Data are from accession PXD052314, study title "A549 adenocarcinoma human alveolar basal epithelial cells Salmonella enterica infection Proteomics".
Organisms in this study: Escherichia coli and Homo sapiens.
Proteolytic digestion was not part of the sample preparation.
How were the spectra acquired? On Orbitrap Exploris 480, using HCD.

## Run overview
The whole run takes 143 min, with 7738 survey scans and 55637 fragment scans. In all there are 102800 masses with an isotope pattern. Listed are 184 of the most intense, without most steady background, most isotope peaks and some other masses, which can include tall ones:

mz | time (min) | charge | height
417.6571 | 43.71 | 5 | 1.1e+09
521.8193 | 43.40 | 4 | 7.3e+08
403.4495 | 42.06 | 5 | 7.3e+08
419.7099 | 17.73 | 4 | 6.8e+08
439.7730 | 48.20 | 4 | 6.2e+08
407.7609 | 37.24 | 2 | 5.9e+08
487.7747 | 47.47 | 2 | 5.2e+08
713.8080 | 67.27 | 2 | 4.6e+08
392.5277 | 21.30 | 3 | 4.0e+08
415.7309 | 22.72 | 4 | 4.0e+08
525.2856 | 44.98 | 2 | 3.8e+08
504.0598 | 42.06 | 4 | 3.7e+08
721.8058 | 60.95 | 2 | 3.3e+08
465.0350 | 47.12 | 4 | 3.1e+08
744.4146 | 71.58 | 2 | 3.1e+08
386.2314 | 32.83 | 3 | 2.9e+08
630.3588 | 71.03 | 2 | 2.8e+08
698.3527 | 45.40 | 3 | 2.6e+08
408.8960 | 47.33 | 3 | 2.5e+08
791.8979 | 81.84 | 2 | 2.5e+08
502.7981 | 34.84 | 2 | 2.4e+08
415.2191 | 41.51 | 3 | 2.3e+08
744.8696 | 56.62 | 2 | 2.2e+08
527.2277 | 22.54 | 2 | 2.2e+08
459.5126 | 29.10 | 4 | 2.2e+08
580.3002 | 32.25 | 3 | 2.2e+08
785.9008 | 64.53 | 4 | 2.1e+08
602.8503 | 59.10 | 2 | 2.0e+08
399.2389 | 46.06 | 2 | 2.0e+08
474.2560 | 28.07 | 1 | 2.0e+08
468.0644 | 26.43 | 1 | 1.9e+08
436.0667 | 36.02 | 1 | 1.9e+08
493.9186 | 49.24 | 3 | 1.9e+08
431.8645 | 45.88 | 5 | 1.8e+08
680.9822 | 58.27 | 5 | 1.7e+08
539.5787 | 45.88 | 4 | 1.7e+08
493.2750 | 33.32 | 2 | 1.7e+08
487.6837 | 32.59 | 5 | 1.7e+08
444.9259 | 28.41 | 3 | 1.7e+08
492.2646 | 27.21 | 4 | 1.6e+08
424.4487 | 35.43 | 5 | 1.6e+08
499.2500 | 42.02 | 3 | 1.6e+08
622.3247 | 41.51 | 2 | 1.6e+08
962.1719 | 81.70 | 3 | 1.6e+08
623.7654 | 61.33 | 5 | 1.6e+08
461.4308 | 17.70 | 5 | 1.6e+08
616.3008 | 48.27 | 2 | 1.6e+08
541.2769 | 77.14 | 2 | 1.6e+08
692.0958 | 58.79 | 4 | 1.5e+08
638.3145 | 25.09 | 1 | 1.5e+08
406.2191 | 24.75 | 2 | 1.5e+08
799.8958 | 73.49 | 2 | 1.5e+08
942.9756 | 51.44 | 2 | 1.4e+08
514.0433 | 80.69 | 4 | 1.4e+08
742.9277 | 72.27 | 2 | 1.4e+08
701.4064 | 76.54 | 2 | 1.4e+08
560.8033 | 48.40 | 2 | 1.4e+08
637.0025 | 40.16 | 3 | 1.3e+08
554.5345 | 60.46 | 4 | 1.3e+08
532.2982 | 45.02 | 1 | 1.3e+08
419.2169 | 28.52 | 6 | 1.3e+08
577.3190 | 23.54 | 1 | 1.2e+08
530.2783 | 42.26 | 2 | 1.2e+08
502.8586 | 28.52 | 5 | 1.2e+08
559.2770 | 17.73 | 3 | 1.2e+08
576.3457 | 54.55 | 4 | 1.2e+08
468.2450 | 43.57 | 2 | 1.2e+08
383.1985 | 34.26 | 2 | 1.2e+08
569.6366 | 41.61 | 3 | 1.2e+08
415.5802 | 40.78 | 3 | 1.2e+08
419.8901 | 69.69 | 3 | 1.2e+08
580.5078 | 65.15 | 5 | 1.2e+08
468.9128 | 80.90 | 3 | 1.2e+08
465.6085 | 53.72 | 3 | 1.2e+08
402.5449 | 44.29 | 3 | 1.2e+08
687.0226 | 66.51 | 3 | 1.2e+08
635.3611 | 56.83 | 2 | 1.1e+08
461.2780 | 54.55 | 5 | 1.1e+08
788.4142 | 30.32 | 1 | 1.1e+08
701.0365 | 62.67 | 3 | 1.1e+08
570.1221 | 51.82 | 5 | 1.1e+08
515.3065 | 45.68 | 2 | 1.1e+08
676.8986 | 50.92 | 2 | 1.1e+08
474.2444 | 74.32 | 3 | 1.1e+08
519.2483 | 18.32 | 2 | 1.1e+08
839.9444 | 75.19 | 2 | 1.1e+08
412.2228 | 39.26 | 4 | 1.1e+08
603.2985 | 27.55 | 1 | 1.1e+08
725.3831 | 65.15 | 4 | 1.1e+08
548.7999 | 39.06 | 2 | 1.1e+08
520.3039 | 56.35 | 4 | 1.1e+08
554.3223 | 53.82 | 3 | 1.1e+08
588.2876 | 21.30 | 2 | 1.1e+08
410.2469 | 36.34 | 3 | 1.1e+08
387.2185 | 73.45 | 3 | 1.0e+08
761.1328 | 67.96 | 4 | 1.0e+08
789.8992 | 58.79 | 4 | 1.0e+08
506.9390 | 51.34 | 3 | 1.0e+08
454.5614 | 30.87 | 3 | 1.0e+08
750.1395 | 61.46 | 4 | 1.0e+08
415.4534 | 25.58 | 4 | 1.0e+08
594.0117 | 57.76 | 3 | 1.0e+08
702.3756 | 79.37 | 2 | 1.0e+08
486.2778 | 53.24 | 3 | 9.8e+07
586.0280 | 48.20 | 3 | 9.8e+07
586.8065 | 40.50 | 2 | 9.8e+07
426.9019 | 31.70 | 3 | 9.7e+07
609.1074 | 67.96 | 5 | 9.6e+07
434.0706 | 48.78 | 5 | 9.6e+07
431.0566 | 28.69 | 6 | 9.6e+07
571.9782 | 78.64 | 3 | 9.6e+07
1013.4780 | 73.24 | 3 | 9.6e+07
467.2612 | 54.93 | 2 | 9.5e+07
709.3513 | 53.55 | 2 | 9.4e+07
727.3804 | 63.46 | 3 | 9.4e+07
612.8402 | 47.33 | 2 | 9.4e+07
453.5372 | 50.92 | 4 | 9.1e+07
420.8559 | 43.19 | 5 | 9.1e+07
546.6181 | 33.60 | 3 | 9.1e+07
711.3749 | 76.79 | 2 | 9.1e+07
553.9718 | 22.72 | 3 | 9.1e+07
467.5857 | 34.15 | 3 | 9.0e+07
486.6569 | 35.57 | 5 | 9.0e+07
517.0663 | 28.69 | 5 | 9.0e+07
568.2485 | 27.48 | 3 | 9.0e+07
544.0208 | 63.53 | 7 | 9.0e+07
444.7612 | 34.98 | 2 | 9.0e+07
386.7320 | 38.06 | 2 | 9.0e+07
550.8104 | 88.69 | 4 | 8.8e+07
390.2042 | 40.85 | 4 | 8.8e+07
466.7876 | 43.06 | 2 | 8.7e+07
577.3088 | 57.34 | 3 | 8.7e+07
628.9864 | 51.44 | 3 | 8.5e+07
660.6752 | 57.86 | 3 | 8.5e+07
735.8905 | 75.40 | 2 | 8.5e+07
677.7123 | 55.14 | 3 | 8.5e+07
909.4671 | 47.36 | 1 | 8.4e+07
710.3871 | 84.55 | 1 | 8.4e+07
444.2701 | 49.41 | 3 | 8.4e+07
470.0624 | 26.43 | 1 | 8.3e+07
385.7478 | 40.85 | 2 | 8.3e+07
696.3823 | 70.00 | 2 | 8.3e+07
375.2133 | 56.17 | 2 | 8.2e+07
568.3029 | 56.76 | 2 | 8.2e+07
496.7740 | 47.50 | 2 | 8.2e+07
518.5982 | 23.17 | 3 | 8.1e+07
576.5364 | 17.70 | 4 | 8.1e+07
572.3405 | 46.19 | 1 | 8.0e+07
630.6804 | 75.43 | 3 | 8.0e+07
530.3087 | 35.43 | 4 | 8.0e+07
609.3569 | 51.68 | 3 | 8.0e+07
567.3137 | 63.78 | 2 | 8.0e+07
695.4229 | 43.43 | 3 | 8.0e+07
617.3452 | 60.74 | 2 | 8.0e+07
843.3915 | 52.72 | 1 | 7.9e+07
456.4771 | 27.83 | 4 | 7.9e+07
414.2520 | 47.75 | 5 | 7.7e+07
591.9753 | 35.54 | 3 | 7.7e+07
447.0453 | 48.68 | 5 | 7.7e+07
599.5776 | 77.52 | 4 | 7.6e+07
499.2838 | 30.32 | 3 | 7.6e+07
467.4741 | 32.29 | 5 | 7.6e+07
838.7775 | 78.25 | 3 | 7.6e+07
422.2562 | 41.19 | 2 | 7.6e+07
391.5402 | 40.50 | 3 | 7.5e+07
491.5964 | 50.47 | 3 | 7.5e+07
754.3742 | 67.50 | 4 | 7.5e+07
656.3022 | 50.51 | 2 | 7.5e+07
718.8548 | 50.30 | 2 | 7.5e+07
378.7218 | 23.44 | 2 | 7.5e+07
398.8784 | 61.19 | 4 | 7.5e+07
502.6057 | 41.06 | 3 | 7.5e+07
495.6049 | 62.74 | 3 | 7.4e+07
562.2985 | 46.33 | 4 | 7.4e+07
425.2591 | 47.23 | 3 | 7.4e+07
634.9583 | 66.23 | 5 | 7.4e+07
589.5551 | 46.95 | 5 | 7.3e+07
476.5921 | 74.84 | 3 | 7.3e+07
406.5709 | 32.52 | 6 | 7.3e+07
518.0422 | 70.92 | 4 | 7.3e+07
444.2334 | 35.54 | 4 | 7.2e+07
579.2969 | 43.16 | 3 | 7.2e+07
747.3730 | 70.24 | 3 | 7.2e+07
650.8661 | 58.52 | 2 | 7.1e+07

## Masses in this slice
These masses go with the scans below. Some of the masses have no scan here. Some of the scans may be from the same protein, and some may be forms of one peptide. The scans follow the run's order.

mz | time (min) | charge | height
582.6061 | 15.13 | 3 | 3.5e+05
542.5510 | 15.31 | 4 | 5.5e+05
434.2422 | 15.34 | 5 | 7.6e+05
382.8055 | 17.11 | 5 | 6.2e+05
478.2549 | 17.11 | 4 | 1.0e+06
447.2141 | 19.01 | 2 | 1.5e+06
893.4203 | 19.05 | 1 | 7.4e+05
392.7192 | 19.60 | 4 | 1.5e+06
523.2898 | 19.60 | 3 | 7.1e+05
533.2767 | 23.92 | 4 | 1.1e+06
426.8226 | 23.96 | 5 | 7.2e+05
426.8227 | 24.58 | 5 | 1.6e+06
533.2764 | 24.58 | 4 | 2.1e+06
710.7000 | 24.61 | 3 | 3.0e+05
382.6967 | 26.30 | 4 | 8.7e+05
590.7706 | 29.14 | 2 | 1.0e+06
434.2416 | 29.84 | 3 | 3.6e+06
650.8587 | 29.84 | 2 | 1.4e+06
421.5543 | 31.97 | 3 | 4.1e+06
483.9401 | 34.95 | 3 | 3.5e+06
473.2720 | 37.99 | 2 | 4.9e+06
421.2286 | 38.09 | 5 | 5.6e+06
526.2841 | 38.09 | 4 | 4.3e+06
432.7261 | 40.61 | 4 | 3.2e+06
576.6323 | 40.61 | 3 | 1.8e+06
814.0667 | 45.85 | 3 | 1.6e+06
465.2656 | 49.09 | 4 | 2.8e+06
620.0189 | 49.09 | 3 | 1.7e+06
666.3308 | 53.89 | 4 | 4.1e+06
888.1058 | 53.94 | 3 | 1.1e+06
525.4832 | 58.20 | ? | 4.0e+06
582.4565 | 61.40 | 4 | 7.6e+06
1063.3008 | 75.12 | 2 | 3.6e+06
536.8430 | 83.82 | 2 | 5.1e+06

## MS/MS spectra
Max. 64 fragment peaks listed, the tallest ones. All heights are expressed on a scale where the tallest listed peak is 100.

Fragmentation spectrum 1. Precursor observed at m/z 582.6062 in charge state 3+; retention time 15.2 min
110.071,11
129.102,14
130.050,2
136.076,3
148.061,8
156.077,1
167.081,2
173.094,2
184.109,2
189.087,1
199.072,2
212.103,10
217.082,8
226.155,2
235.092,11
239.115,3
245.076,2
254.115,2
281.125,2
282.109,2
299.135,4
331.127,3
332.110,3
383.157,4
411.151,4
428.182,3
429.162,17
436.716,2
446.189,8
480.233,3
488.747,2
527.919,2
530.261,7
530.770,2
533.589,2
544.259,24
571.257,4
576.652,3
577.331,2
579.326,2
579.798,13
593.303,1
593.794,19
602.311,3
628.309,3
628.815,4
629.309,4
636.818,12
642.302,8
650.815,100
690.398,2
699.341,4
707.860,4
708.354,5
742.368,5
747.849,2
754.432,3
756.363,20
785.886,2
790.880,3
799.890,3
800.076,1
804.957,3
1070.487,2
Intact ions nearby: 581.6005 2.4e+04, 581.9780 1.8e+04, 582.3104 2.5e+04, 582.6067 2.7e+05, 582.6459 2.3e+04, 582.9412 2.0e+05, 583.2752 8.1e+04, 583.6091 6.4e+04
Candidates, best first:
  RAERETESQVNPNSE - 0.99
From: Elongation factor-like GTPase 1 (EFL1, Q7Z2Z2)
Explained peaks: 148.061 -> y1+; 235.092 -> y2+; 446.189 -> y4+; 436.716 -> b7++; 480.233 -> b8++; 544.259 -> b9++; 593.794 -> b10++; 650.815 -> b11++; 699.341 -> b12++; 756.363 -> b13++; 130.050 -> y1-H2O+; 217.082 -> y2-H2O+; 331.127 -> y3-H2O+; 332.110 -> y3-NH3+; 428.182 -> y4-H2O+; 429.162 -> y4-NH3+; 1070.487 -> b9-NH3+; 642.302 -> b11-NH3++; 747.849 -> b13-NH3++; 790.880 -> b14-H2O++; 184.109 -> NP-CO internal; 212.103 -> NP internal; 281.125 -> PNS-H2O internal; 299.135 -> PNS internal

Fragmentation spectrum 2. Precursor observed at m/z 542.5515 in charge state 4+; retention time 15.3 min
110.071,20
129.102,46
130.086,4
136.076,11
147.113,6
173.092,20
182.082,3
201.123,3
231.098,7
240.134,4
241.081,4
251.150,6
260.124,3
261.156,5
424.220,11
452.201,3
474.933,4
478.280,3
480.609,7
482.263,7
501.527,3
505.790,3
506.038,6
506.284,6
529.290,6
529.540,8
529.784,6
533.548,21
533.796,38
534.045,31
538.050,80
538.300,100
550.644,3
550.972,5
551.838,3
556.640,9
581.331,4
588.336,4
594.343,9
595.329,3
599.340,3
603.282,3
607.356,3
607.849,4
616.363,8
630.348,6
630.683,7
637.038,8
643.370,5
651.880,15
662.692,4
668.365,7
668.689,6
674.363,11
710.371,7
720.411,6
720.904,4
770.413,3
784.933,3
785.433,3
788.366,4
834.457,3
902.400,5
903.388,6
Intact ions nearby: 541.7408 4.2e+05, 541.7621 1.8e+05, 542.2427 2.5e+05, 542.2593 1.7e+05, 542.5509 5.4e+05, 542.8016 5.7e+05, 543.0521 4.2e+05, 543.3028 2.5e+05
Candidates, best first:
  EEKIVEHAEKQRTLSKNK - 0.99
From: Elongation factor-like GTPase 1 (EFL1, Q7Z2Z2)
Explained peaks: 147.113 -> y1+; 261.156 -> y2+; 551.838 -> y9++; 616.363 -> y10++; 651.880 -> y11++; 720.411 -> y12++; 480.609 -> y12+++; 784.933 -> y13++; 834.457 -> y14++; 556.640 -> y14+++; 594.343 -> y15+++; 637.038 -> y16+++; 599.340 -> b5+; 674.363 -> b17+++; 129.102 -> y1-H2O+; 130.086 -> y1-NH3+; 607.356 -> y10-H2O++; 607.849 -> y10-NH3++; 643.370 -> y11-NH3++; 241.081 -> b2-H2O+; 482.263 -> b4-H2O+; 581.331 -> b5-H2O+; 710.371 -> b6-H2O+; 424.220 -> b7-H2O++; 231.098 -> a2+; 538.050 -> prec-H2O++++; 538.300 -> prec-NH3++++; 201.123 -> LS internal; 110.071 -> Imm-H; 785.433 -> y13++ isotope

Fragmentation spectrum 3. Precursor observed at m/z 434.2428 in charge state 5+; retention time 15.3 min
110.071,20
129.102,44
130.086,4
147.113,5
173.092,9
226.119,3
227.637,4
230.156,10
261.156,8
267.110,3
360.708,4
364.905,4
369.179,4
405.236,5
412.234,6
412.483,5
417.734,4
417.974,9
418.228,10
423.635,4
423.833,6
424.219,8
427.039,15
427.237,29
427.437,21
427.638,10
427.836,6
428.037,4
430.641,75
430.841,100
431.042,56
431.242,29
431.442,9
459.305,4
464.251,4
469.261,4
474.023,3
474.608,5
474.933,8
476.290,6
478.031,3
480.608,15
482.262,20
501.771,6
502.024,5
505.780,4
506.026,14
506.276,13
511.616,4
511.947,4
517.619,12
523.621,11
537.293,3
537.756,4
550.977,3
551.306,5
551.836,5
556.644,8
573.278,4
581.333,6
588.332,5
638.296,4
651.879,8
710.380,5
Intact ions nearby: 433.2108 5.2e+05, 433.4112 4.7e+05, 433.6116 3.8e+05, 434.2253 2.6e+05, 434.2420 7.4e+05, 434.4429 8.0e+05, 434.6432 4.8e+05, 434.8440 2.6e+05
Same neutral mass as scan 2, at another charge and at about the same time. Recurring here: scan 2's y1+, y2+, y9++, y11++, y12+++ and y14+++.
Candidates, best first:
  EEKIVEHAEKQRTLSKNK - 0.90
From: Elongation factor-like GTPase 1 (EFL1, Q7Z2Z2)
Explained peaks: 147.113 -> y1+; 261.156 -> y2+; 551.836 -> y9++; 651.879 -> y11++; 480.608 -> y12+++; 523.621 -> y13+++; 556.644 -> y14+++; 129.102 -> y1-H2O+; 130.086 -> y1-NH3+; 369.179 -> b3-H2O+; 482.262 -> b4-H2O+; 581.333 -> b5-H2O+; 424.219 -> b7-H2O++; 430.641 -> prec-H2O^5; 430.841 -> prec-NH3^5; 267.110 -> EH internal; 110.071 -> Imm-H; 431.042 -> prec-NH3^5 isotope; 431.242 -> prec-NH3^5 2nd isotope; 431.442 -> prec-NH3^5 3rd isotope

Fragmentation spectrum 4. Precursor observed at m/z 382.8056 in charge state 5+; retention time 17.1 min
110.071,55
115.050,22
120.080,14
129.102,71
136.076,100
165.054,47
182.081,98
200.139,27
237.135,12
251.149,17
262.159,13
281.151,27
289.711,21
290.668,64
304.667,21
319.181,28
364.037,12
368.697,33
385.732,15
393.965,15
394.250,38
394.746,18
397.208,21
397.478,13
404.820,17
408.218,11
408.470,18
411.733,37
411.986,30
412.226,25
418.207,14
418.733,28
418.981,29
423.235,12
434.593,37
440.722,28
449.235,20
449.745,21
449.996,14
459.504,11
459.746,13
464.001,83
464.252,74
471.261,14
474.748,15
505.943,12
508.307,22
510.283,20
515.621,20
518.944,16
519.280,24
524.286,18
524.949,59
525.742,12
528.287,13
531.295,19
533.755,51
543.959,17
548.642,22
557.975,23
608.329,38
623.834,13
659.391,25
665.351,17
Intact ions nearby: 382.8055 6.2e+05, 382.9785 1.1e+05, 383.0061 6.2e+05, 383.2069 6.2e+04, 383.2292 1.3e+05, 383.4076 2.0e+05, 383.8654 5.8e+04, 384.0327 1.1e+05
Candidates, best first:
  GGGRISHQSQDKKIHVY - 0.99
From: 14 kDa phosphohistidine phosphatase (PHPT1, Q9NRX4)
Explained peaks: 182.081 -> y1+; 281.151 -> y2+; 418.207 -> y3+; 531.295 -> y4+; 659.391 -> y5+; 394.250 -> y6++; 115.050 -> b2+; 528.287 -> b6+; 665.351 -> b7+; 397.208 -> b8++; 440.722 -> b9++; 543.959 -> b15+++; 385.732 -> y6-NH3++; 510.283 -> b6-H2O+; 110.071 -> Imm-H; 136.076 -> Imm-Y

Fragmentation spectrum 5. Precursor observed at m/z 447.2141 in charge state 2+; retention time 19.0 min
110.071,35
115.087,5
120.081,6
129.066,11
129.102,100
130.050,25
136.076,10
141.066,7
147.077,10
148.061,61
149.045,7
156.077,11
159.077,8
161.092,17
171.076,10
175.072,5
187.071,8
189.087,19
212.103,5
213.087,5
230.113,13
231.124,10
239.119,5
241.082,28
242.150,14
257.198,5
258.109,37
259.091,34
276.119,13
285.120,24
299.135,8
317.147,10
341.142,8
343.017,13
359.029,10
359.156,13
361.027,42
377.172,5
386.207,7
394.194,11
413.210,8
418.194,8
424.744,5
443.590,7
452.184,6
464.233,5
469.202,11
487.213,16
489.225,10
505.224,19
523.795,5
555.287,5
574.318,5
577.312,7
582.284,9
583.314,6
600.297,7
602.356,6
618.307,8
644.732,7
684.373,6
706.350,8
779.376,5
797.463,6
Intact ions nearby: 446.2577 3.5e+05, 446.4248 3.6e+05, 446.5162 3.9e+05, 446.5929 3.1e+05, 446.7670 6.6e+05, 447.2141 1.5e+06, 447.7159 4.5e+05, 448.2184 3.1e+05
Candidates, best first:
  TSSTQLQE - 0.99
From: SEC23-interacting protein (SEC23IP, Q9Y6Y8)
Explained peaks: 148.061 -> y1+; 189.087 -> b2+; 276.119 -> b3+; 377.172 -> b4+; 505.224 -> b5+; 618.307 -> b6+; 130.050 -> y1-H2O+; 259.091 -> y2-NH3+; 171.076 -> b2-H2O+; 258.109 -> b3-H2O+; 359.156 -> b4-H2O+; 487.213 -> b5-H2O+; 600.297 -> b6-H2O+; 161.092 -> a2+; 299.135 -> STQ-H2O internal; 317.147 -> STQ internal

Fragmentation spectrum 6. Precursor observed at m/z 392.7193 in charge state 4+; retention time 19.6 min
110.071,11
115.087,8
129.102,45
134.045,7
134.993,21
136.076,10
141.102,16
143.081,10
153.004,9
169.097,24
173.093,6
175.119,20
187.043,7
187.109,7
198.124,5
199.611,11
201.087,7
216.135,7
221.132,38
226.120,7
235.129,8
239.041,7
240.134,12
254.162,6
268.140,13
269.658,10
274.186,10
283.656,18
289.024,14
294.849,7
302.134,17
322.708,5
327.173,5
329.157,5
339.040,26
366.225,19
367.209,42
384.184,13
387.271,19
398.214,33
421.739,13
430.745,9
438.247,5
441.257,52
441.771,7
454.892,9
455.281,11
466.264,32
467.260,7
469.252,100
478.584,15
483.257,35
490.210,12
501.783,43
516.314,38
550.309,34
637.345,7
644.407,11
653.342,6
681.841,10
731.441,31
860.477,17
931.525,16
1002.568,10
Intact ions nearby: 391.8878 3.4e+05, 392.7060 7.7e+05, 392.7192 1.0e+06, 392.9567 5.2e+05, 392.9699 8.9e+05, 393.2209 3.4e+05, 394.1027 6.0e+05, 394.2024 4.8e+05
Candidates, best first:
  PRSGAPAAESKEIVR - 0.99
From: 14 kDa phosphohistidine phosphatase (PHPT1, Q9NRX4)
Explained peaks: 175.119 -> y1+; 274.186 -> y2+; 387.271 -> y3+; 516.314 -> y4+; 644.407 -> y5+; 322.708 -> y5++; 731.441 -> y6+; 366.225 -> y6++; 860.477 -> y7+; 430.745 -> y7++; 931.525 -> y8+; 466.264 -> y8++; 1002.568 -> y9+; 501.783 -> y9++; 550.309 -> y10++; 367.209 -> y10+++; 254.162 -> b2+; 398.214 -> b4+; 199.611 -> b4++; 469.252 -> b5+; 235.129 -> b5++; 283.656 -> b6++; 637.345 -> b7+; 421.739 -> y7-H2O++; 441.257 -> a5+; 115.087 -> AA-CO internal; 141.102 -> AP-CO internal; 143.081 -> AA internal; 169.097 -> AP internal; 173.093 -> AE-CO internal; 198.124 -> SK-H2O internal; 201.087 -> AE internal; 216.135 -> SK internal; 226.120 -> GAP internal; 240.134 -> APA internal

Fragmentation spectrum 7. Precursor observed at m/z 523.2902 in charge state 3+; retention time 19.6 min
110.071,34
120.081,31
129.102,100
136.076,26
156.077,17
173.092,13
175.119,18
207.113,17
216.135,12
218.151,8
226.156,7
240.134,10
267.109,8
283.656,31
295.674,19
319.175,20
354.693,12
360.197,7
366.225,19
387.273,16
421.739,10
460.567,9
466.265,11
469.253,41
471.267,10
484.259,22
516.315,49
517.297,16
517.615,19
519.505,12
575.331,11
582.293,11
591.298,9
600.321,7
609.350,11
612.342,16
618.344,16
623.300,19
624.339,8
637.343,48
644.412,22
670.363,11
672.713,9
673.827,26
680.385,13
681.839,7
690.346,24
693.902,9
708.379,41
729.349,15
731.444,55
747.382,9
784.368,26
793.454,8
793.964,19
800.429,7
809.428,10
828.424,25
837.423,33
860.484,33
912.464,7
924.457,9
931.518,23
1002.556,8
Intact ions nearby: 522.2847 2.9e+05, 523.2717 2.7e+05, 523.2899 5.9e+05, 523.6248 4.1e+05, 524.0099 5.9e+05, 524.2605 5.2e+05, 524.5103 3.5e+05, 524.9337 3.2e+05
The same neutral mass as scan 6, in a different charge state and at about the same time. The peaks in common include scan 6's y4+, y5+, y6+, y6++, y7+, y8+, y8++ and y9+.
Candidates, best first:
  PRSGAPAAESKEIVR - 0.99
From: 14 kDa phosphohistidine phosphatase (PHPT1, Q9NRX4)
Explained peaks: 175.119 -> y1+; 387.273 -> y3+; 516.315 -> y4+; 644.412 -> y5+; 731.444 -> y6+; 366.225 -> y6++; 860.484 -> y7+; 931.518 -> y8+; 466.265 -> y8++; 1002.556 -> y9+; 469.253 -> b5+; 283.656 -> b6++; 637.343 -> b7+; 319.175 -> b7++; 708.379 -> b8+; 354.693 -> b8++; 837.423 -> b9+; 924.457 -> b10+; 591.298 -> b12++; 421.739 -> y7-H2O++; 582.293 -> b12-H2O++; 609.350 -> a7+; 680.385 -> a8+; 809.428 -> a9+; 517.615 -> prec-NH3+++; 216.135 -> SK internal; 240.134 -> APA internal
Probable second peptide in the scan: RKGEFETGFEKGGQTREH, charge 4, m/z 524.01; its peaks: 156.077 -> y1+; 471.267 -> b4+; 747.382 -> b6+; 784.368 -> y7+; 912.464 -> y8+

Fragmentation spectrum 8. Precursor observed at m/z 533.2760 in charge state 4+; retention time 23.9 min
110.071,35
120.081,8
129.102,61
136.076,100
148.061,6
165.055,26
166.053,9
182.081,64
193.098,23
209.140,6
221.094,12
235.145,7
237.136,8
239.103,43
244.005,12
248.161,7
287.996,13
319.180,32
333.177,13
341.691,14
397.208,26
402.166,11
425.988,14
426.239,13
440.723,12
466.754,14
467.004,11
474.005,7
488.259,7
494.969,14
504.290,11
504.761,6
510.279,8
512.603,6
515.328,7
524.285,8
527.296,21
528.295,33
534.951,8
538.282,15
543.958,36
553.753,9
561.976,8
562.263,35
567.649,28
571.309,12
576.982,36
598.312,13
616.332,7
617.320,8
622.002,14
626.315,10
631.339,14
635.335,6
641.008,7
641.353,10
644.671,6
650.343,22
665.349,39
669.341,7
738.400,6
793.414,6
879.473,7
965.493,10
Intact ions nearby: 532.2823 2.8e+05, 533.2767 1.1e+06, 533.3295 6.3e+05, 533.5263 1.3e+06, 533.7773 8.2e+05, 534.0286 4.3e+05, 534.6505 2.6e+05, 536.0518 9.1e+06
Relative to scan 4, this peptide measures about 220.08 Da heavier. Recurring here: that scan's b6+, b7+, b8++, b9++, b15+++ and y1+. Moved by the same mass, divided by the ion's charge: that scan's y5+ to 879.473 (y7+ here), y6++ to 504.290 (y8++ here).
Candidates, best first:
  GGGRISHQSQDKKIHVYGY - 0.99
From: 14 kDa phosphohistidine phosphatase (PHPT1, Q9NRX4)
Explained peaks: 182.081 -> y1+; 239.103 -> y2+; 402.166 -> y3+; 879.473 -> y7+; 504.290 -> y8++; 669.341 -> y11++; 528.295 -> b6+; 665.349 -> b7+; 333.177 -> b7++; 793.414 -> b8+; 397.208 -> b8++; 440.723 -> b9++; 562.263 -> b11++; 626.315 -> b12++; 543.958 -> b15+++; 576.982 -> b16+++; 631.339 -> b17+++; 650.343 -> b18+++; 221.094 -> y2-H2O+; 617.320 -> y10-NH3++; 510.279 -> b6-H2O+; 553.753 -> b11-NH3++; 209.140 -> HV-CO internal; 237.136 -> HV internal; 110.071 -> Imm-H; 136.076 -> Imm-Y

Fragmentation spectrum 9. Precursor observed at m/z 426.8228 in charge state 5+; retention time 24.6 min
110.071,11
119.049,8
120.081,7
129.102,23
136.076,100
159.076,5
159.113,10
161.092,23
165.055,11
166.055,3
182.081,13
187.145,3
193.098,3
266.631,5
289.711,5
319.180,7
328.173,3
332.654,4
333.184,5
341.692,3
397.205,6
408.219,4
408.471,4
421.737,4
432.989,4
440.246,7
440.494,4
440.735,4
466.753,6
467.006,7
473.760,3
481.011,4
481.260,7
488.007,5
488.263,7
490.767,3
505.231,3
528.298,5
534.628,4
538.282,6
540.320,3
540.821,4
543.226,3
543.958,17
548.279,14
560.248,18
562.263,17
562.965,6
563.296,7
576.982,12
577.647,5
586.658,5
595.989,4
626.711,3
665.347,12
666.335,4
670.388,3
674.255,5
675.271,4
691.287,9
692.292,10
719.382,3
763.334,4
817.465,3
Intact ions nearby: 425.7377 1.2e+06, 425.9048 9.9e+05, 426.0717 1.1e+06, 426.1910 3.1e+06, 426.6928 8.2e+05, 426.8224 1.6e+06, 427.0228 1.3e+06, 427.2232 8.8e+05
The same neutral mass as scan 8, in a different charge state. The peaks in common include scan 8's b6+, b7+, b7++, b8++, b11++, b15+++, b16+++ and y1+.
Candidates, best first:
  GGGRISHQSQDKKIHVYGY - 0.99
From: 14 kDa phosphohistidine phosphatase (PHPT1, Q9NRX4)
Explained peaks: 182.081 -> y1+; 440.246 -> y7++; 328.173 -> b4+; 528.298 -> b6+; 665.347 -> b7+; 333.184 -> b7++; 397.205 -> b8++; 562.263 -> b11++; 543.958 -> b15+++; 576.982 -> b16+++; 110.071 -> Imm-H; 136.076 -> Imm-Y

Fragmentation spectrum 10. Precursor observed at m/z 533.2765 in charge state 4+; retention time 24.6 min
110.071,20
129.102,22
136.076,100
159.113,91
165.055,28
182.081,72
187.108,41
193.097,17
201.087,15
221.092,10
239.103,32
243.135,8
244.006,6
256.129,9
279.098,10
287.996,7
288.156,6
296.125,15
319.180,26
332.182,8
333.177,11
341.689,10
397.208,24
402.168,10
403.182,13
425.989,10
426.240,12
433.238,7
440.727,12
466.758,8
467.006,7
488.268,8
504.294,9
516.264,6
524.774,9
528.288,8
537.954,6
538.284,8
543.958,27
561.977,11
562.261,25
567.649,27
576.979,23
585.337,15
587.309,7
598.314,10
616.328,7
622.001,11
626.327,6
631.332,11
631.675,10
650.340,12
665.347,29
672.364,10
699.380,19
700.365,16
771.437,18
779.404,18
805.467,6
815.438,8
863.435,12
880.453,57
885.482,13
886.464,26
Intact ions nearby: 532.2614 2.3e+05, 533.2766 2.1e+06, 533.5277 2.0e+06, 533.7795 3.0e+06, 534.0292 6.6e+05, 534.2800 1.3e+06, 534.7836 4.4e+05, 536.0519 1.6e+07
Same neutral mass as scan 9, at another charge and at about the same time. Recurring here: that scan's b6+, b7+, b7++, b8++, b11++, b15+++, b16+++ and y1+.
Candidates, best first:
  GGGRISHQSQDKKIHVYGY - 0.99
From: 14 kDa phosphohistidine phosphatase (PHPT1, Q9NRX4)
Explained peaks: 182.081 -> y1+; 239.103 -> y2+; 402.168 -> y3+; 504.294 -> y8++; 528.288 -> b6+; 665.347 -> b7+; 333.177 -> b7++; 397.208 -> b8++; 880.453 -> b9+; 440.727 -> b9++; 562.261 -> b11++; 815.438 -> b15++; 543.958 -> b15+++; 576.979 -> b16+++; 631.332 -> b17+++; 650.340 -> b18+++; 221.092 -> y2-H2O+; 110.071 -> Imm-H; 136.076 -> Imm-Y

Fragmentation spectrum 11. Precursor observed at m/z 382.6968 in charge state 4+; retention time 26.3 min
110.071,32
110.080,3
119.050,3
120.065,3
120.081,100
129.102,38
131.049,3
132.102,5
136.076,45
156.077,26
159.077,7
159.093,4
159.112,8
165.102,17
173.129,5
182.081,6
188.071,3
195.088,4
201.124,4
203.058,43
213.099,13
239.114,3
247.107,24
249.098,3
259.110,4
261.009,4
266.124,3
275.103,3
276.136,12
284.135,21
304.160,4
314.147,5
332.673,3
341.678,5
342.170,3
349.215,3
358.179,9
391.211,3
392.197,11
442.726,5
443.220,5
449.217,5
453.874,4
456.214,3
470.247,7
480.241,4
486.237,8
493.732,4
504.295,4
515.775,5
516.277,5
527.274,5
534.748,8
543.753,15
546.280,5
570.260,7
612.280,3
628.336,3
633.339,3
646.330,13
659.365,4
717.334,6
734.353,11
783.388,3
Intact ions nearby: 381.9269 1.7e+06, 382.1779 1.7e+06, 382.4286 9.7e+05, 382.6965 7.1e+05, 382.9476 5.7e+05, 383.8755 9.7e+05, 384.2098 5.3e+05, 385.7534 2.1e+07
Candidates, best first:
  SRNPDFKGGVSVAGH - 0.99
From: SEC23-interacting protein (SEC23IP, Q9Y6Y8)
Explained peaks: 156.077 -> y1+; 213.099 -> y2+; 284.135 -> y3+; 358.179 -> b3+; 570.260 -> b5+; 717.334 -> b6+; 480.241 -> b9++; 195.088 -> y2-H2O+; 266.124 -> y3-H2O+; 442.726 -> b8-H2O++; 443.220 -> b8-NH3++; 110.071 -> Imm-H; 120.081 -> Imm-F

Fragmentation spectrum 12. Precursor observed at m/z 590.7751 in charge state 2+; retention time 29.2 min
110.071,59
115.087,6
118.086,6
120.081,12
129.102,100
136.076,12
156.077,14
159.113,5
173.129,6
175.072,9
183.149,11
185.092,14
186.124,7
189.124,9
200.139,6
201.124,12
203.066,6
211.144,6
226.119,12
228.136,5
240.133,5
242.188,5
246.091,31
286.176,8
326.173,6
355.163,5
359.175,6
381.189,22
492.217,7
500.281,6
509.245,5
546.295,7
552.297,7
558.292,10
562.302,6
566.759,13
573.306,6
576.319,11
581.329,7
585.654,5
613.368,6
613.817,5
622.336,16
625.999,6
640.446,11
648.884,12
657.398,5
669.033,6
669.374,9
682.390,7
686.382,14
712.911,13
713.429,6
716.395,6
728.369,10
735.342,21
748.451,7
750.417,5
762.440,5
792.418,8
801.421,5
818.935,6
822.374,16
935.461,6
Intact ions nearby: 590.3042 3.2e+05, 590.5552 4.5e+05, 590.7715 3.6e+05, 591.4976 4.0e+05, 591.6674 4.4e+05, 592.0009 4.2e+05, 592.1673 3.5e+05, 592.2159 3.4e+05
Candidates, best first:
  MNISPEQPQH - 0.99
From: SEC23-interacting protein (SEC23IP, Q9Y6Y8)
Explained peaks: 156.077 -> y1+; 381.189 -> y3+; 509.245 -> y4+; 735.342 -> y6+; 822.374 -> y7+; 935.461 -> y8+; 246.091 -> b2+; 359.175 -> b3+; 492.217 -> y4-NH3+; 355.163 -> PEQ internal; 110.071 -> Imm-H

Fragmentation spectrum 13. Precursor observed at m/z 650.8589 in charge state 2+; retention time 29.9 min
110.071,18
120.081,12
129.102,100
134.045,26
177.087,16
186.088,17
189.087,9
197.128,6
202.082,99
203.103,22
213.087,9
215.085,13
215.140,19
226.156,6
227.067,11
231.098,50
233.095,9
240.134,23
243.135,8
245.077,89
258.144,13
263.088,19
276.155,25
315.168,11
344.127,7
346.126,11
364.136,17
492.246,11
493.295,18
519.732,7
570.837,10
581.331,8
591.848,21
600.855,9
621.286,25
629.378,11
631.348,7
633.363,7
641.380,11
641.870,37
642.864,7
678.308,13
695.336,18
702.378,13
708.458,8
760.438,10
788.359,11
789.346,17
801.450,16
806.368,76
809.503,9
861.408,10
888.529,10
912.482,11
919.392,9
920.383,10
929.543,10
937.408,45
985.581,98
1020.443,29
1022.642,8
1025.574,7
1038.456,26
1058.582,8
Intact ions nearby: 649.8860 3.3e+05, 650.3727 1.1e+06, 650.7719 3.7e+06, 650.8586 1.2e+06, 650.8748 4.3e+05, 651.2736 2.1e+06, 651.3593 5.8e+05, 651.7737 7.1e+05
Candidates, best first:
  ELEKVANQIKE - 0.90
From: SEC23-interacting protein (SEC23IP, Q9Y6Y8)
Explained peaks: 276.155 -> y2+; 631.348 -> y5+; 702.378 -> y6+; 801.450 -> y7+; 929.543 -> y8+; 1058.582 -> y9+; 243.135 -> b2+; 912.482 -> b8+; 1025.574 -> b9+; 258.144 -> y2-H2O+; 581.331 -> b5-H2O+; 215.140 -> a2+
Probable second peptide in the scan: KESFEGQMTED, charge 2, m/z 650.77; its peaks: 134.045 -> y1+; 263.088 -> y2+; 364.136 -> y3+; 492.246 -> b4+; 621.286 -> b5+; 678.308 -> b6+; 806.368 -> b7+; 937.408 -> b8+; 1038.456 -> b9+

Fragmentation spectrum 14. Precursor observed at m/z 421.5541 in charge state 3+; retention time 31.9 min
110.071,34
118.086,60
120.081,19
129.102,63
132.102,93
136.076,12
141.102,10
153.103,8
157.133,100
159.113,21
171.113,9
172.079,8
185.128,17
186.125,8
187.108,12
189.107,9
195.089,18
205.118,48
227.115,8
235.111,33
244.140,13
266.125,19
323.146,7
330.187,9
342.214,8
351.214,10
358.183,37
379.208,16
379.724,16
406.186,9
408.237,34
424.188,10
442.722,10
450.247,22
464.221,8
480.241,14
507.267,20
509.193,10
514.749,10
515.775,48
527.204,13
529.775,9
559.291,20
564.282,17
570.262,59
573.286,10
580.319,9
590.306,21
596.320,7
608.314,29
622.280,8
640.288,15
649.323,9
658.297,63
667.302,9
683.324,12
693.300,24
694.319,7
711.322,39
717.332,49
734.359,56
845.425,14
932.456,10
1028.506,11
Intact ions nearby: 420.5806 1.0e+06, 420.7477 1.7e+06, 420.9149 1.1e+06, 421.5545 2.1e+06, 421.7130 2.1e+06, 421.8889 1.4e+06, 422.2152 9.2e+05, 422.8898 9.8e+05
Against scan 11, the neutral mass is about 265.12 Da lighter. Shared peaks include scan 11's b3+, b5+, b6+ and b9++.
Candidates, best first:
  SRNPDFKGGVSV - 0.99
From: SEC23-interacting protein (SEC23IP, Q9Y6Y8)
Explained peaks: 118.086 -> y1+; 205.118 -> y2+; 244.140 -> b2+; 358.183 -> b3+; 570.262 -> b5+; 717.332 -> b6+; 845.425 -> b7+; 480.241 -> b9++; 529.775 -> b10++; 573.286 -> b11++; 187.108 -> y2-H2O+; 227.115 -> b2-NH3+; 442.722 -> b8-H2O++; 564.282 -> b11-H2O++; 330.187 -> a3+; 342.214 -> KGGV internal; 120.081 -> Imm-F
Probable second peptide in the scan: AIGHAGTCL, charge 2, m/z 421.71; its peaks: 132.102 -> y1+; 185.128 -> b2+; 235.111 -> y2+; 379.208 -> b4+; 450.247 -> b5+; 464.221 -> y5+; 507.267 -> b6+; 608.314 -> b7+; 658.297 -> y7+; 711.322 -> b8+

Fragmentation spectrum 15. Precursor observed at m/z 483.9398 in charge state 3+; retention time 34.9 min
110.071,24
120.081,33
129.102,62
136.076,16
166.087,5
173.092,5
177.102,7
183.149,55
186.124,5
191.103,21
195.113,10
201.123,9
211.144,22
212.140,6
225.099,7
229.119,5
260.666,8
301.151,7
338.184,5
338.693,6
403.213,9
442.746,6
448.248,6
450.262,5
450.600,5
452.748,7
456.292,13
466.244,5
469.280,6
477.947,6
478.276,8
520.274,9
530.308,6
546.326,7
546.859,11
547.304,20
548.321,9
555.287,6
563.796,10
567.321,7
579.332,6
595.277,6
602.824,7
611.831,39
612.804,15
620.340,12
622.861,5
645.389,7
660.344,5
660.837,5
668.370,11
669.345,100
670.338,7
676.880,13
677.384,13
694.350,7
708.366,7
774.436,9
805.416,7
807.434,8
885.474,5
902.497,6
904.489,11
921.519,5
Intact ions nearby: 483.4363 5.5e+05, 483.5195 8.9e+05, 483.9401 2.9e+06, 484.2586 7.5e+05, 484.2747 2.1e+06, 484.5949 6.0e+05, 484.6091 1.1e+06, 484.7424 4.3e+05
Candidates, best first:
  PLLSHQEVKVQTA - 0.99
From: Importin subunit alpha-3 (KPNA4, O00629) (or a close relative)
Explained peaks: 191.103 -> y2+; 546.326 -> y5+; 645.389 -> y6+; 774.436 -> y7+; 902.497 -> y8+; 520.274 -> y9++; 563.796 -> y10++; 620.340 -> y11++; 676.880 -> y12++; 211.144 -> b2+; 548.321 -> b5+; 338.693 -> b6++; 805.416 -> b7+; 403.213 -> b7++; 904.489 -> b8+; 452.748 -> b8++; 173.092 -> y2-H2O+; 301.151 -> y3-H2O+; 885.474 -> y8-NH3+; 442.746 -> y8-H2O++; 555.287 -> y10-NH3++; 611.831 -> y11-NH3++; 668.370 -> y12-NH3++; 530.308 -> b5-H2O+; 183.149 -> a2+; 201.123 -> LS internal; 225.099 -> SH internal; 229.119 -> EV internal; 338.184 -> LSH internal; 466.244 -> LSHQ internal; 110.071 -> Imm-H; 677.384 -> y12++ isotope

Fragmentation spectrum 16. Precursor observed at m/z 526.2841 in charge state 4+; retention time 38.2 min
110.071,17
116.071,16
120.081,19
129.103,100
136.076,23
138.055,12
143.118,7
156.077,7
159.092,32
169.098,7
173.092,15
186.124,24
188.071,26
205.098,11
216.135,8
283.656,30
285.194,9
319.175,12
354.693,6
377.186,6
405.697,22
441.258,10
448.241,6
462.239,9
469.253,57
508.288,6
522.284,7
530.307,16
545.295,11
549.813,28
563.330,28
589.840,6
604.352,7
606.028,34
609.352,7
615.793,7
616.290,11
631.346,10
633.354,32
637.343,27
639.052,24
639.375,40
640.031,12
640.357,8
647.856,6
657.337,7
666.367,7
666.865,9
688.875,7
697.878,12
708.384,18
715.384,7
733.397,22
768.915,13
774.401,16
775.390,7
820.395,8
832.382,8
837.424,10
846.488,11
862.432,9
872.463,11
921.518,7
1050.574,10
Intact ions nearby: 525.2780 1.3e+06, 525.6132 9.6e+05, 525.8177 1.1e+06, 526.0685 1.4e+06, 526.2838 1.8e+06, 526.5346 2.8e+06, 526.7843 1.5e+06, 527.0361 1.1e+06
Against scan 7, this peptide measures about 534.26 Da heavier. The peaks in common include that scan's b5+, b6++, b7+, b7++, b8+, b8++ and b9+. Shifted by that mass, divided by the ion's charge: that scan's y4+ to 1050.574 (y8+ here), y6++ to 633.354 (y10++ here), y8++ to 733.397 (y12++ here).
Candidates, best first:
  PRSGAPAAESKEIVRGYKW - 0.99
From: 14 kDa phosphohistidine phosphatase (PHPT1, Q9NRX4)
Explained peaks: 205.098 -> y1+; 1050.574 -> y8+; 589.840 -> y9++; 633.354 -> y10++; 697.878 -> y11++; 733.397 -> y12++; 768.915 -> y13++; 545.295 -> y14+++; 469.253 -> b5+; 283.656 -> b6++; 637.343 -> b7+; 319.175 -> b7++; 708.384 -> b8+; 354.693 -> b8++; 837.424 -> b9+; 872.463 -> y16-H2O++; 820.395 -> b9-NH3+; 441.258 -> a5+; 609.352 -> a7+; 136.076 -> Imm-Y; 159.092 -> Imm-W

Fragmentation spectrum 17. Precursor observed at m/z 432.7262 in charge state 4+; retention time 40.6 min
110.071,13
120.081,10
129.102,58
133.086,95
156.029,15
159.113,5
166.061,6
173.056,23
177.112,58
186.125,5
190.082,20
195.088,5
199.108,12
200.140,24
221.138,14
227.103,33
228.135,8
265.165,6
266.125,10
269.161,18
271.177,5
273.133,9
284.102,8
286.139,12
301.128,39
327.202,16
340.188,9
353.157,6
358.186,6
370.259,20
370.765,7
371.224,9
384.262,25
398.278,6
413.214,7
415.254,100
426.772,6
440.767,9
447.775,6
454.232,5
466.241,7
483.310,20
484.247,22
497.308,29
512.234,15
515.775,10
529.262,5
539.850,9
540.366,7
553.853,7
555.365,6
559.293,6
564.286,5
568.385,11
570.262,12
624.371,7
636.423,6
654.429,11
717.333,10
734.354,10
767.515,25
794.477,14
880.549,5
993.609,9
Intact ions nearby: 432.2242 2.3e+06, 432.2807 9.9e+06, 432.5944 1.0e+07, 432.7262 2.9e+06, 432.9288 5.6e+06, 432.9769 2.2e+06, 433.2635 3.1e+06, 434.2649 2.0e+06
Compared with scan 11, this peptide measures about 200.12 Da heavier. Recurring here: that scan's b3+, b5+ and b6+. Moved by the same mass: scan 11's y2+ to 413.214 (y4+ here), y3+ to 484.247 (y5+ here).
Candidates, best first:
  SRNPDFKGGVSVAGHSL - 0.90
From: SEC23-interacting protein (SEC23IP, Q9Y6Y8)
Explained peaks: 413.214 -> y4+; 484.247 -> y5+; 358.186 -> b3+; 570.262 -> b5+; 717.333 -> b6+; 466.241 -> y5-H2O+; 734.354 -> y15-NH3++; 564.286 -> b11-H2O++; 110.071 -> Imm-H; 120.081 -> Imm-F

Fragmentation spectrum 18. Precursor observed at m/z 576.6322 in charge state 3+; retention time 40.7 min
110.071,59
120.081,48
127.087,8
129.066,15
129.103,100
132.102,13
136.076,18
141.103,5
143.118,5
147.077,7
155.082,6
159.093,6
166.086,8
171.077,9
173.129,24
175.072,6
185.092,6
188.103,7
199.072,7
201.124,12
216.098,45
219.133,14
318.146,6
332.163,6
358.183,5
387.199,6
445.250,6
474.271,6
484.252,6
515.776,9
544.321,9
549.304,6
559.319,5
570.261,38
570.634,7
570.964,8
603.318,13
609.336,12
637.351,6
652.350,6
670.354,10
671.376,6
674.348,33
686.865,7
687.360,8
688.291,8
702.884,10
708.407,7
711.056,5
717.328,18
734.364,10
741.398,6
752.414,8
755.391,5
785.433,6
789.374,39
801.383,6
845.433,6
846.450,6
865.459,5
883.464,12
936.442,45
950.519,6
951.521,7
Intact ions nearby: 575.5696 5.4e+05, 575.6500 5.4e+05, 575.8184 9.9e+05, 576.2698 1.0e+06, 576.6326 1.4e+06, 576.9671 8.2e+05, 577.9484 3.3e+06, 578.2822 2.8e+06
Same neutral mass as scan 17, in a different charge state and at about the same time. Shared peaks include scan 17's b3+, b5+, b6+ and y5+.
Candidates, best first:
  SRNPDFKGGVSVAGHSL - 0.99
From: SEC23-interacting protein (SEC23IP, Q9Y6Y8)
Explained peaks: 132.102 -> y1+; 219.133 -> y2+; 484.252 -> y5+; 670.354 -> y7+; 883.464 -> y10+; 358.183 -> b3+; 570.261 -> b5+; 717.328 -> b6+; 845.433 -> b7+; 686.865 -> b14++; 755.391 -> b15++; 201.124 -> y2-H2O+; 652.350 -> y7-H2O+; 865.459 -> y10-H2O+; 734.364 -> y15-NH3++; 570.634 -> prec-H2O+++; 570.964 -> prec-NH3+++; 110.071 -> Imm-H; 120.081 -> Imm-F

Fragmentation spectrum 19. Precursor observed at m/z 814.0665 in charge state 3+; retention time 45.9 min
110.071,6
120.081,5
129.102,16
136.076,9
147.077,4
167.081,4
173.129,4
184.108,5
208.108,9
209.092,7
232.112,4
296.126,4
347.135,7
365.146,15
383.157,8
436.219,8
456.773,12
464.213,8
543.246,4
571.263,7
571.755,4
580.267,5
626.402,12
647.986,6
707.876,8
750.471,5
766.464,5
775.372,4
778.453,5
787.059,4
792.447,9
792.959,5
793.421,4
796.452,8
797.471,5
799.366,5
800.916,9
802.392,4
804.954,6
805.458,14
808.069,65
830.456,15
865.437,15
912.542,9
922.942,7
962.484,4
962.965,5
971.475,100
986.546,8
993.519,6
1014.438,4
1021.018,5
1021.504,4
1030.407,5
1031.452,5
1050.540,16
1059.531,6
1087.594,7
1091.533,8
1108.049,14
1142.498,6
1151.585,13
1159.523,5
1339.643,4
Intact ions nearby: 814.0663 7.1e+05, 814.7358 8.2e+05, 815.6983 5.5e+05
Candidates, best first:
  QPSSVPDEWGTTQDGQTRPRVV - 0.90
From: SEC23-interacting protein (SEC23IP, Q9Y6Y8)
Explained peaks: 912.542 -> y8+; 456.773 -> y8++; 707.876 -> y13++; 800.916 -> y14++; 865.437 -> y15++; 922.942 -> y16++; 971.475 -> y17++; 1021.018 -> y18++; 1108.049 -> y20++; 962.484 -> y17-H2O++; 962.965 -> y17-NH3++; 208.108 -> b2-H2O+; 209.092 -> b2-NH3+; 296.126 -> b3-NH3+; 383.157 -> b4-NH3+; 808.069 -> prec-H2O+++
Probable second peptide in the scan: QMGTNRGASQAGMTGYGM(ox)PRQIL, charge 3, m/z 814.39; its peaks: 626.402 -> y5+; 830.456 -> y7+; 993.519 -> y8+; 1050.540 -> y9+; 1151.585 -> y10+; 1159.523 -> b12+

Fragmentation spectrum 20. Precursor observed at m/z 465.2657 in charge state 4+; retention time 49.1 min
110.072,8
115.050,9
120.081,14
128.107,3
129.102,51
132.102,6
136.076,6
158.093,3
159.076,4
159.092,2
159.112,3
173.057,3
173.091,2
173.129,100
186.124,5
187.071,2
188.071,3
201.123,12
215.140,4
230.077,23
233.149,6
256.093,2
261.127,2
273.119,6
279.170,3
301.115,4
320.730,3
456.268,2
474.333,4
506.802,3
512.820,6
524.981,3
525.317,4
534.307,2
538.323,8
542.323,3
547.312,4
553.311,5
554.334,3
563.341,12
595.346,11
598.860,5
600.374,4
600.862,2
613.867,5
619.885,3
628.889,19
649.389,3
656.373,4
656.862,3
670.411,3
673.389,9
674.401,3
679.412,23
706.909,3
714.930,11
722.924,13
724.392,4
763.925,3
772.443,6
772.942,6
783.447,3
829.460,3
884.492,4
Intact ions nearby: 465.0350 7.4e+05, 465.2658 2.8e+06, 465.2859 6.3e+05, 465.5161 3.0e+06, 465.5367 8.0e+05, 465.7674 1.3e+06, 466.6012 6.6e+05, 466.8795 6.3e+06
Candidates, best first:
  SLGGDATGVDRNIKKITL - 0.99
From: SEC23-interacting protein (SEC23IP, Q9Y6Y8)
Explained peaks: 132.102 -> y1+; 233.149 -> y2+; 474.333 -> y4+; 600.374 -> y10++; 628.889 -> y11++; 679.412 -> y12++; 714.930 -> y13++; 772.443 -> y14++; 534.307 -> y15+++; 829.460 -> y16++; 553.311 -> y16+++; 201.123 -> b2+; 215.140 -> y2-H2O+; 542.323 -> y9-NH3++; 619.885 -> y11-H2O++; 670.411 -> y12-H2O++; 763.925 -> y14-NH3++; 173.129 -> a2+; 115.050 -> GG internal; 159.076 -> TG internal; 173.057 -> GD internal; 173.091 -> AT internal; 187.071 -> DA internal; 230.077 -> GGD internal; 301.115 -> GGDA internal; 772.942 -> y14++ isotope

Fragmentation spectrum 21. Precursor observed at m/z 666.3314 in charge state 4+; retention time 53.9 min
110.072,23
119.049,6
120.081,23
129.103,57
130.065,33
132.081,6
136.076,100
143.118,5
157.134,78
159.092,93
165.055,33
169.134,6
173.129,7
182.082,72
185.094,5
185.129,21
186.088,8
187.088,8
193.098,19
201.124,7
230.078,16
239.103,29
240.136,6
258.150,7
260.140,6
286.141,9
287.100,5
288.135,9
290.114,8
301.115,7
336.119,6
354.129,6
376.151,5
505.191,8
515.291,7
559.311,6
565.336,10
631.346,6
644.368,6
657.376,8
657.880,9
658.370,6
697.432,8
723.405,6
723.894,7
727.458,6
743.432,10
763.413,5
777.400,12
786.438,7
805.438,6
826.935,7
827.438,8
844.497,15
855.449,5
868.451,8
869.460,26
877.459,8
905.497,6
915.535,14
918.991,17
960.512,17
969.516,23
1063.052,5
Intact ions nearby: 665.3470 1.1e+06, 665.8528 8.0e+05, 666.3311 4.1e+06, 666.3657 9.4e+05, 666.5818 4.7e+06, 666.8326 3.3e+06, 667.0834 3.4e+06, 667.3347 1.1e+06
Candidates, best first:
  AISTEKIKAKYPDYEVTWANDGY - 0.90
From: 14 kDa phosphohistidine phosphatase (PHPT1, Q9NRX4)
Explained peaks: 182.082 -> y1+; 239.103 -> y2+; 354.129 -> y3+; 185.129 -> b2+; 743.432 -> b7+; 723.405 -> b13++; 869.460 -> b15++; 918.991 -> b16++; 969.516 -> b17++; 336.119 -> y3-H2O+; 657.376 -> b12-NH3++; 960.512 -> b17-H2O++; 157.134 -> a2+; 173.129 -> IS-CO internal; 186.088 -> AN internal; 201.124 -> IS internal; 230.078 -> ND internal; 260.140 -> TW-CO internal; 287.100 -> NDG internal; 288.135 -> TW internal; 301.115 -> AND internal; 376.151 -> YPD internal; 505.191 -> PDYE internal; 136.076 -> Imm-Y; 159.092 -> Imm-W; 657.880 -> b12-NH3++ isotope

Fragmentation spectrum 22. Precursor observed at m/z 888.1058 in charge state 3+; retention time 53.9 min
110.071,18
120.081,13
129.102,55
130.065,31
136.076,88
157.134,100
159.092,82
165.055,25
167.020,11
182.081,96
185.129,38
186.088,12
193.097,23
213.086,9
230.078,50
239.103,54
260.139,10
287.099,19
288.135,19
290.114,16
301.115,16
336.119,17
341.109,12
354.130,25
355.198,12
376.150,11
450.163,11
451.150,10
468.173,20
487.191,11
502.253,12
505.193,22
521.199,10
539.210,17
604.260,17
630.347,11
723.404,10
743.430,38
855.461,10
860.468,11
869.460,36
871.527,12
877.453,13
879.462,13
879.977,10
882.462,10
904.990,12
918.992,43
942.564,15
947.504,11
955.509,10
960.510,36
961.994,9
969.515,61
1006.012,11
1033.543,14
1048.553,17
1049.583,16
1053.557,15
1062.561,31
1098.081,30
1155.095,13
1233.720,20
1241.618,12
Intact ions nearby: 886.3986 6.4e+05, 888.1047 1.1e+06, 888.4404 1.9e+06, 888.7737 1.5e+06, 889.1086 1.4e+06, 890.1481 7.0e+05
The same neutral mass as scan 21, at another charge and at about the same time. Shared peaks include that scan's b7+, b13++, b15++, b16++, b17++, y1+, y2+ and y3+.
Candidates, best first:
  AISTEKIKAKYPDYEVTWANDGY - 0.99
From: 14 kDa phosphohistidine phosphatase (PHPT1, Q9NRX4)
Explained peaks: 182.081 -> y1+; 239.103 -> y2+; 354.130 -> y3+; 468.173 -> y4+; 539.210 -> y5+; 185.129 -> b2+; 502.253 -> b5+; 630.347 -> b6+; 743.430 -> b7+; 871.527 -> b8+; 942.564 -> b9+; 1233.720 -> b11+; 723.404 -> b13++; 869.460 -> b15++; 918.992 -> b16++; 969.515 -> b17++; 1062.561 -> b18++; 1098.081 -> b19++; 1155.095 -> b20++; 336.119 -> y3-H2O+; 450.163 -> y4-H2O+; 451.150 -> y4-NH3+; 521.199 -> y5-H2O+; 355.198 -> b4-H2O+; 960.510 -> b17-H2O++; 1053.557 -> b18-H2O++; 157.134 -> a2+; 186.088 -> AN internal; 213.086 -> PD internal; 230.078 -> ND internal; 260.139 -> TW-CO internal; 287.099 -> NDG internal; 288.135 -> TW internal; 301.115 -> AND internal; 376.150 -> YPD internal; 487.191 -> WAND internal; 505.193 -> PDYE internal; 604.260 -> PDYEV internal; 136.076 -> Imm-Y; 159.092 -> Imm-W

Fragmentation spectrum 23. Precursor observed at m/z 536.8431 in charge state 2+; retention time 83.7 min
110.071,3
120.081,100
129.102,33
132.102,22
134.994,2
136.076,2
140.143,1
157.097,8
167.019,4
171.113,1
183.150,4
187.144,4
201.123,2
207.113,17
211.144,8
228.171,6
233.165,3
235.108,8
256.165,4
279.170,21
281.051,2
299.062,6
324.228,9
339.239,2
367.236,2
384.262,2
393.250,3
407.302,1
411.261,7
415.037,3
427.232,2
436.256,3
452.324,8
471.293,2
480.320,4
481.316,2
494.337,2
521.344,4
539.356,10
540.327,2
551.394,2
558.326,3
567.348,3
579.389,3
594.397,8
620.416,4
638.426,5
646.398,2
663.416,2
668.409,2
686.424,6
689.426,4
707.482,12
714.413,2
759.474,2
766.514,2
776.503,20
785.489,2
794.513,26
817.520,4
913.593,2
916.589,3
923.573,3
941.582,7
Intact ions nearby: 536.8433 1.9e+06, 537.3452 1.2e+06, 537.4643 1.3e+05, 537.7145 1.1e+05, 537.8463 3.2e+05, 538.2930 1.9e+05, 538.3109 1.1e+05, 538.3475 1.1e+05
Candidates, best first:
  GVVKPLLSFI - 0.99
From: Importin subunit alpha-3 (KPNA4, O00629) (or a close relative)
Explained peaks: 132.102 -> y1+; 279.170 -> y2+; 689.426 -> y6+; 817.520 -> y7+; 916.589 -> y8+; 157.097 -> b2+; 256.165 -> b3+; 384.262 -> b4+; 481.316 -> b5+; 594.397 -> b6+; 707.482 -> b7+; 794.513 -> b8+; 941.582 -> b9+; 471.293 -> b9++; 367.236 -> b4-NH3+; 776.503 -> b8-H2O+; 923.573 -> b9-H2O+; 129.102 -> a2+; 228.171 -> a3+; 766.514 -> a8+; 913.593 -> a9+; 183.150 -> PL-CO internal; 201.123 -> LS internal; 207.113 -> SF-CO internal; 211.144 -> PL internal; 235.108 -> SF internal; 324.228 -> PLL internal; 339.239 -> KPL internal; 411.261 -> PLLS internal; 452.324 -> KPLL internal; 558.326 -> PLLSF internal; 120.081 -> Imm-F

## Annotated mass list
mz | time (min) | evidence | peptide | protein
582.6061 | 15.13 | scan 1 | RAERETESQVNPNSE | EFL1
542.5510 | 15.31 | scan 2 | EEKIVEHAEKQRTLSKNK | EFL1
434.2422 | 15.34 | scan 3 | EEKIVEHAEKQRTLSKNK | EFL1
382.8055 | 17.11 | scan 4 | GGGRISHQSQDKKIHVY | PHPT1
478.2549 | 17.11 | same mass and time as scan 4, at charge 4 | GGGRISHQSQDKKIHVY | PHPT1
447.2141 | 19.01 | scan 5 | TSSTQLQE | SEC23IP
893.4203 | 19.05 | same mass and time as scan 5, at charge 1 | TSSTQLQE | SEC23IP
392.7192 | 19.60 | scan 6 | PRSGAPAAESKEIVR | PHPT1
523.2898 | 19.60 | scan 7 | PRSGAPAAESKEIVR | PHPT1
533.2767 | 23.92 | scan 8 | GGGRISHQSQDKKIHVYGY | PHPT1
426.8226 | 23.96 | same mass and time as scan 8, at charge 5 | GGGRISHQSQDKKIHVYGY | PHPT1
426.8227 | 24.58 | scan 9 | GGGRISHQSQDKKIHVYGY | PHPT1
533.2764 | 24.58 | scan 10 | GGGRISHQSQDKKIHVYGY | PHPT1
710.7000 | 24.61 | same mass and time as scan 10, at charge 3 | GGGRISHQSQDKKIHVYGY | PHPT1
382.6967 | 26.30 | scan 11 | SRNPDFKGGVSVAGH | SEC23IP
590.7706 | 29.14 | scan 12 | MNISPEQPQH | SEC23IP
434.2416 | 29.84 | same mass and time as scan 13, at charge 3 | ELEKVANQIKE | SEC23IP
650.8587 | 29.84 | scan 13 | ELEKVANQIKE | SEC23IP
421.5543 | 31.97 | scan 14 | SRNPDFKGGVSV | SEC23IP
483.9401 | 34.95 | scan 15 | PLLSHQEVKVQTA | KPNA4 (or a close relative)
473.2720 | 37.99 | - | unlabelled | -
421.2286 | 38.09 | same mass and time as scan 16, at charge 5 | PRSGAPAAESKEIVRGYKW | PHPT1
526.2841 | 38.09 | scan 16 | PRSGAPAAESKEIVRGYKW | PHPT1
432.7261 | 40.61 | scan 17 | SRNPDFKGGVSVAGHSL | SEC23IP
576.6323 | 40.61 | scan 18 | SRNPDFKGGVSVAGHSL | SEC23IP
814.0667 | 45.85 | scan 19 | QPSSVPDEWGTTQDGQTRPRVV | SEC23IP
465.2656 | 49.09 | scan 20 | SLGGDATGVDRNIKKITL | SEC23IP
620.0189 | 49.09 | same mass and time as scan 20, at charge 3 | SLGGDATGVDRNIKKITL | SEC23IP
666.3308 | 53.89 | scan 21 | AISTEKIKAKYPDYEVTWANDGY | PHPT1
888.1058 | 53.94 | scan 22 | AISTEKIKAKYPDYEVTWANDGY | PHPT1
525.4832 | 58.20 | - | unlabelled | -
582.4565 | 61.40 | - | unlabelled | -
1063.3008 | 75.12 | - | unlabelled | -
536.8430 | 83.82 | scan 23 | GVVKPLLSFI | KPNA4 (or a close relative)

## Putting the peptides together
- Scans 1, 2 and 3: 2 peptides of Elongation factor-like GTPase 1 (EFL1, Q7Z2Z2). These scans cover residues 189-203 and 1103-1120 of its 1120 residues.
- Scans 4, 6, 7, 8, 9, 10, 16, 21 and 22: 5 peptides of 14 kDa phosphohistidine phosphatase (PHPT1, Q9NRX4). These scans cover residues 31-49, 75-93 and 103-125 of its 125 residues.
- Scans 5, 11, 12, 13, 14, 17, 18, 19 and 20: 8 peptides of SEC23-interacting protein (SEC23IP, Q9Y6Y8). These scans cover residues 403-424, 505-522, 568-584, 893-911 and 991-1000 of its 1000 residues.
- Scans 15 and 23: 2 peptides of Importin subunit alpha-3 (KPNA4, O00629). These scans cover residues 199-208 and 291-303 of its 521 residues. Each could also come from a close relative.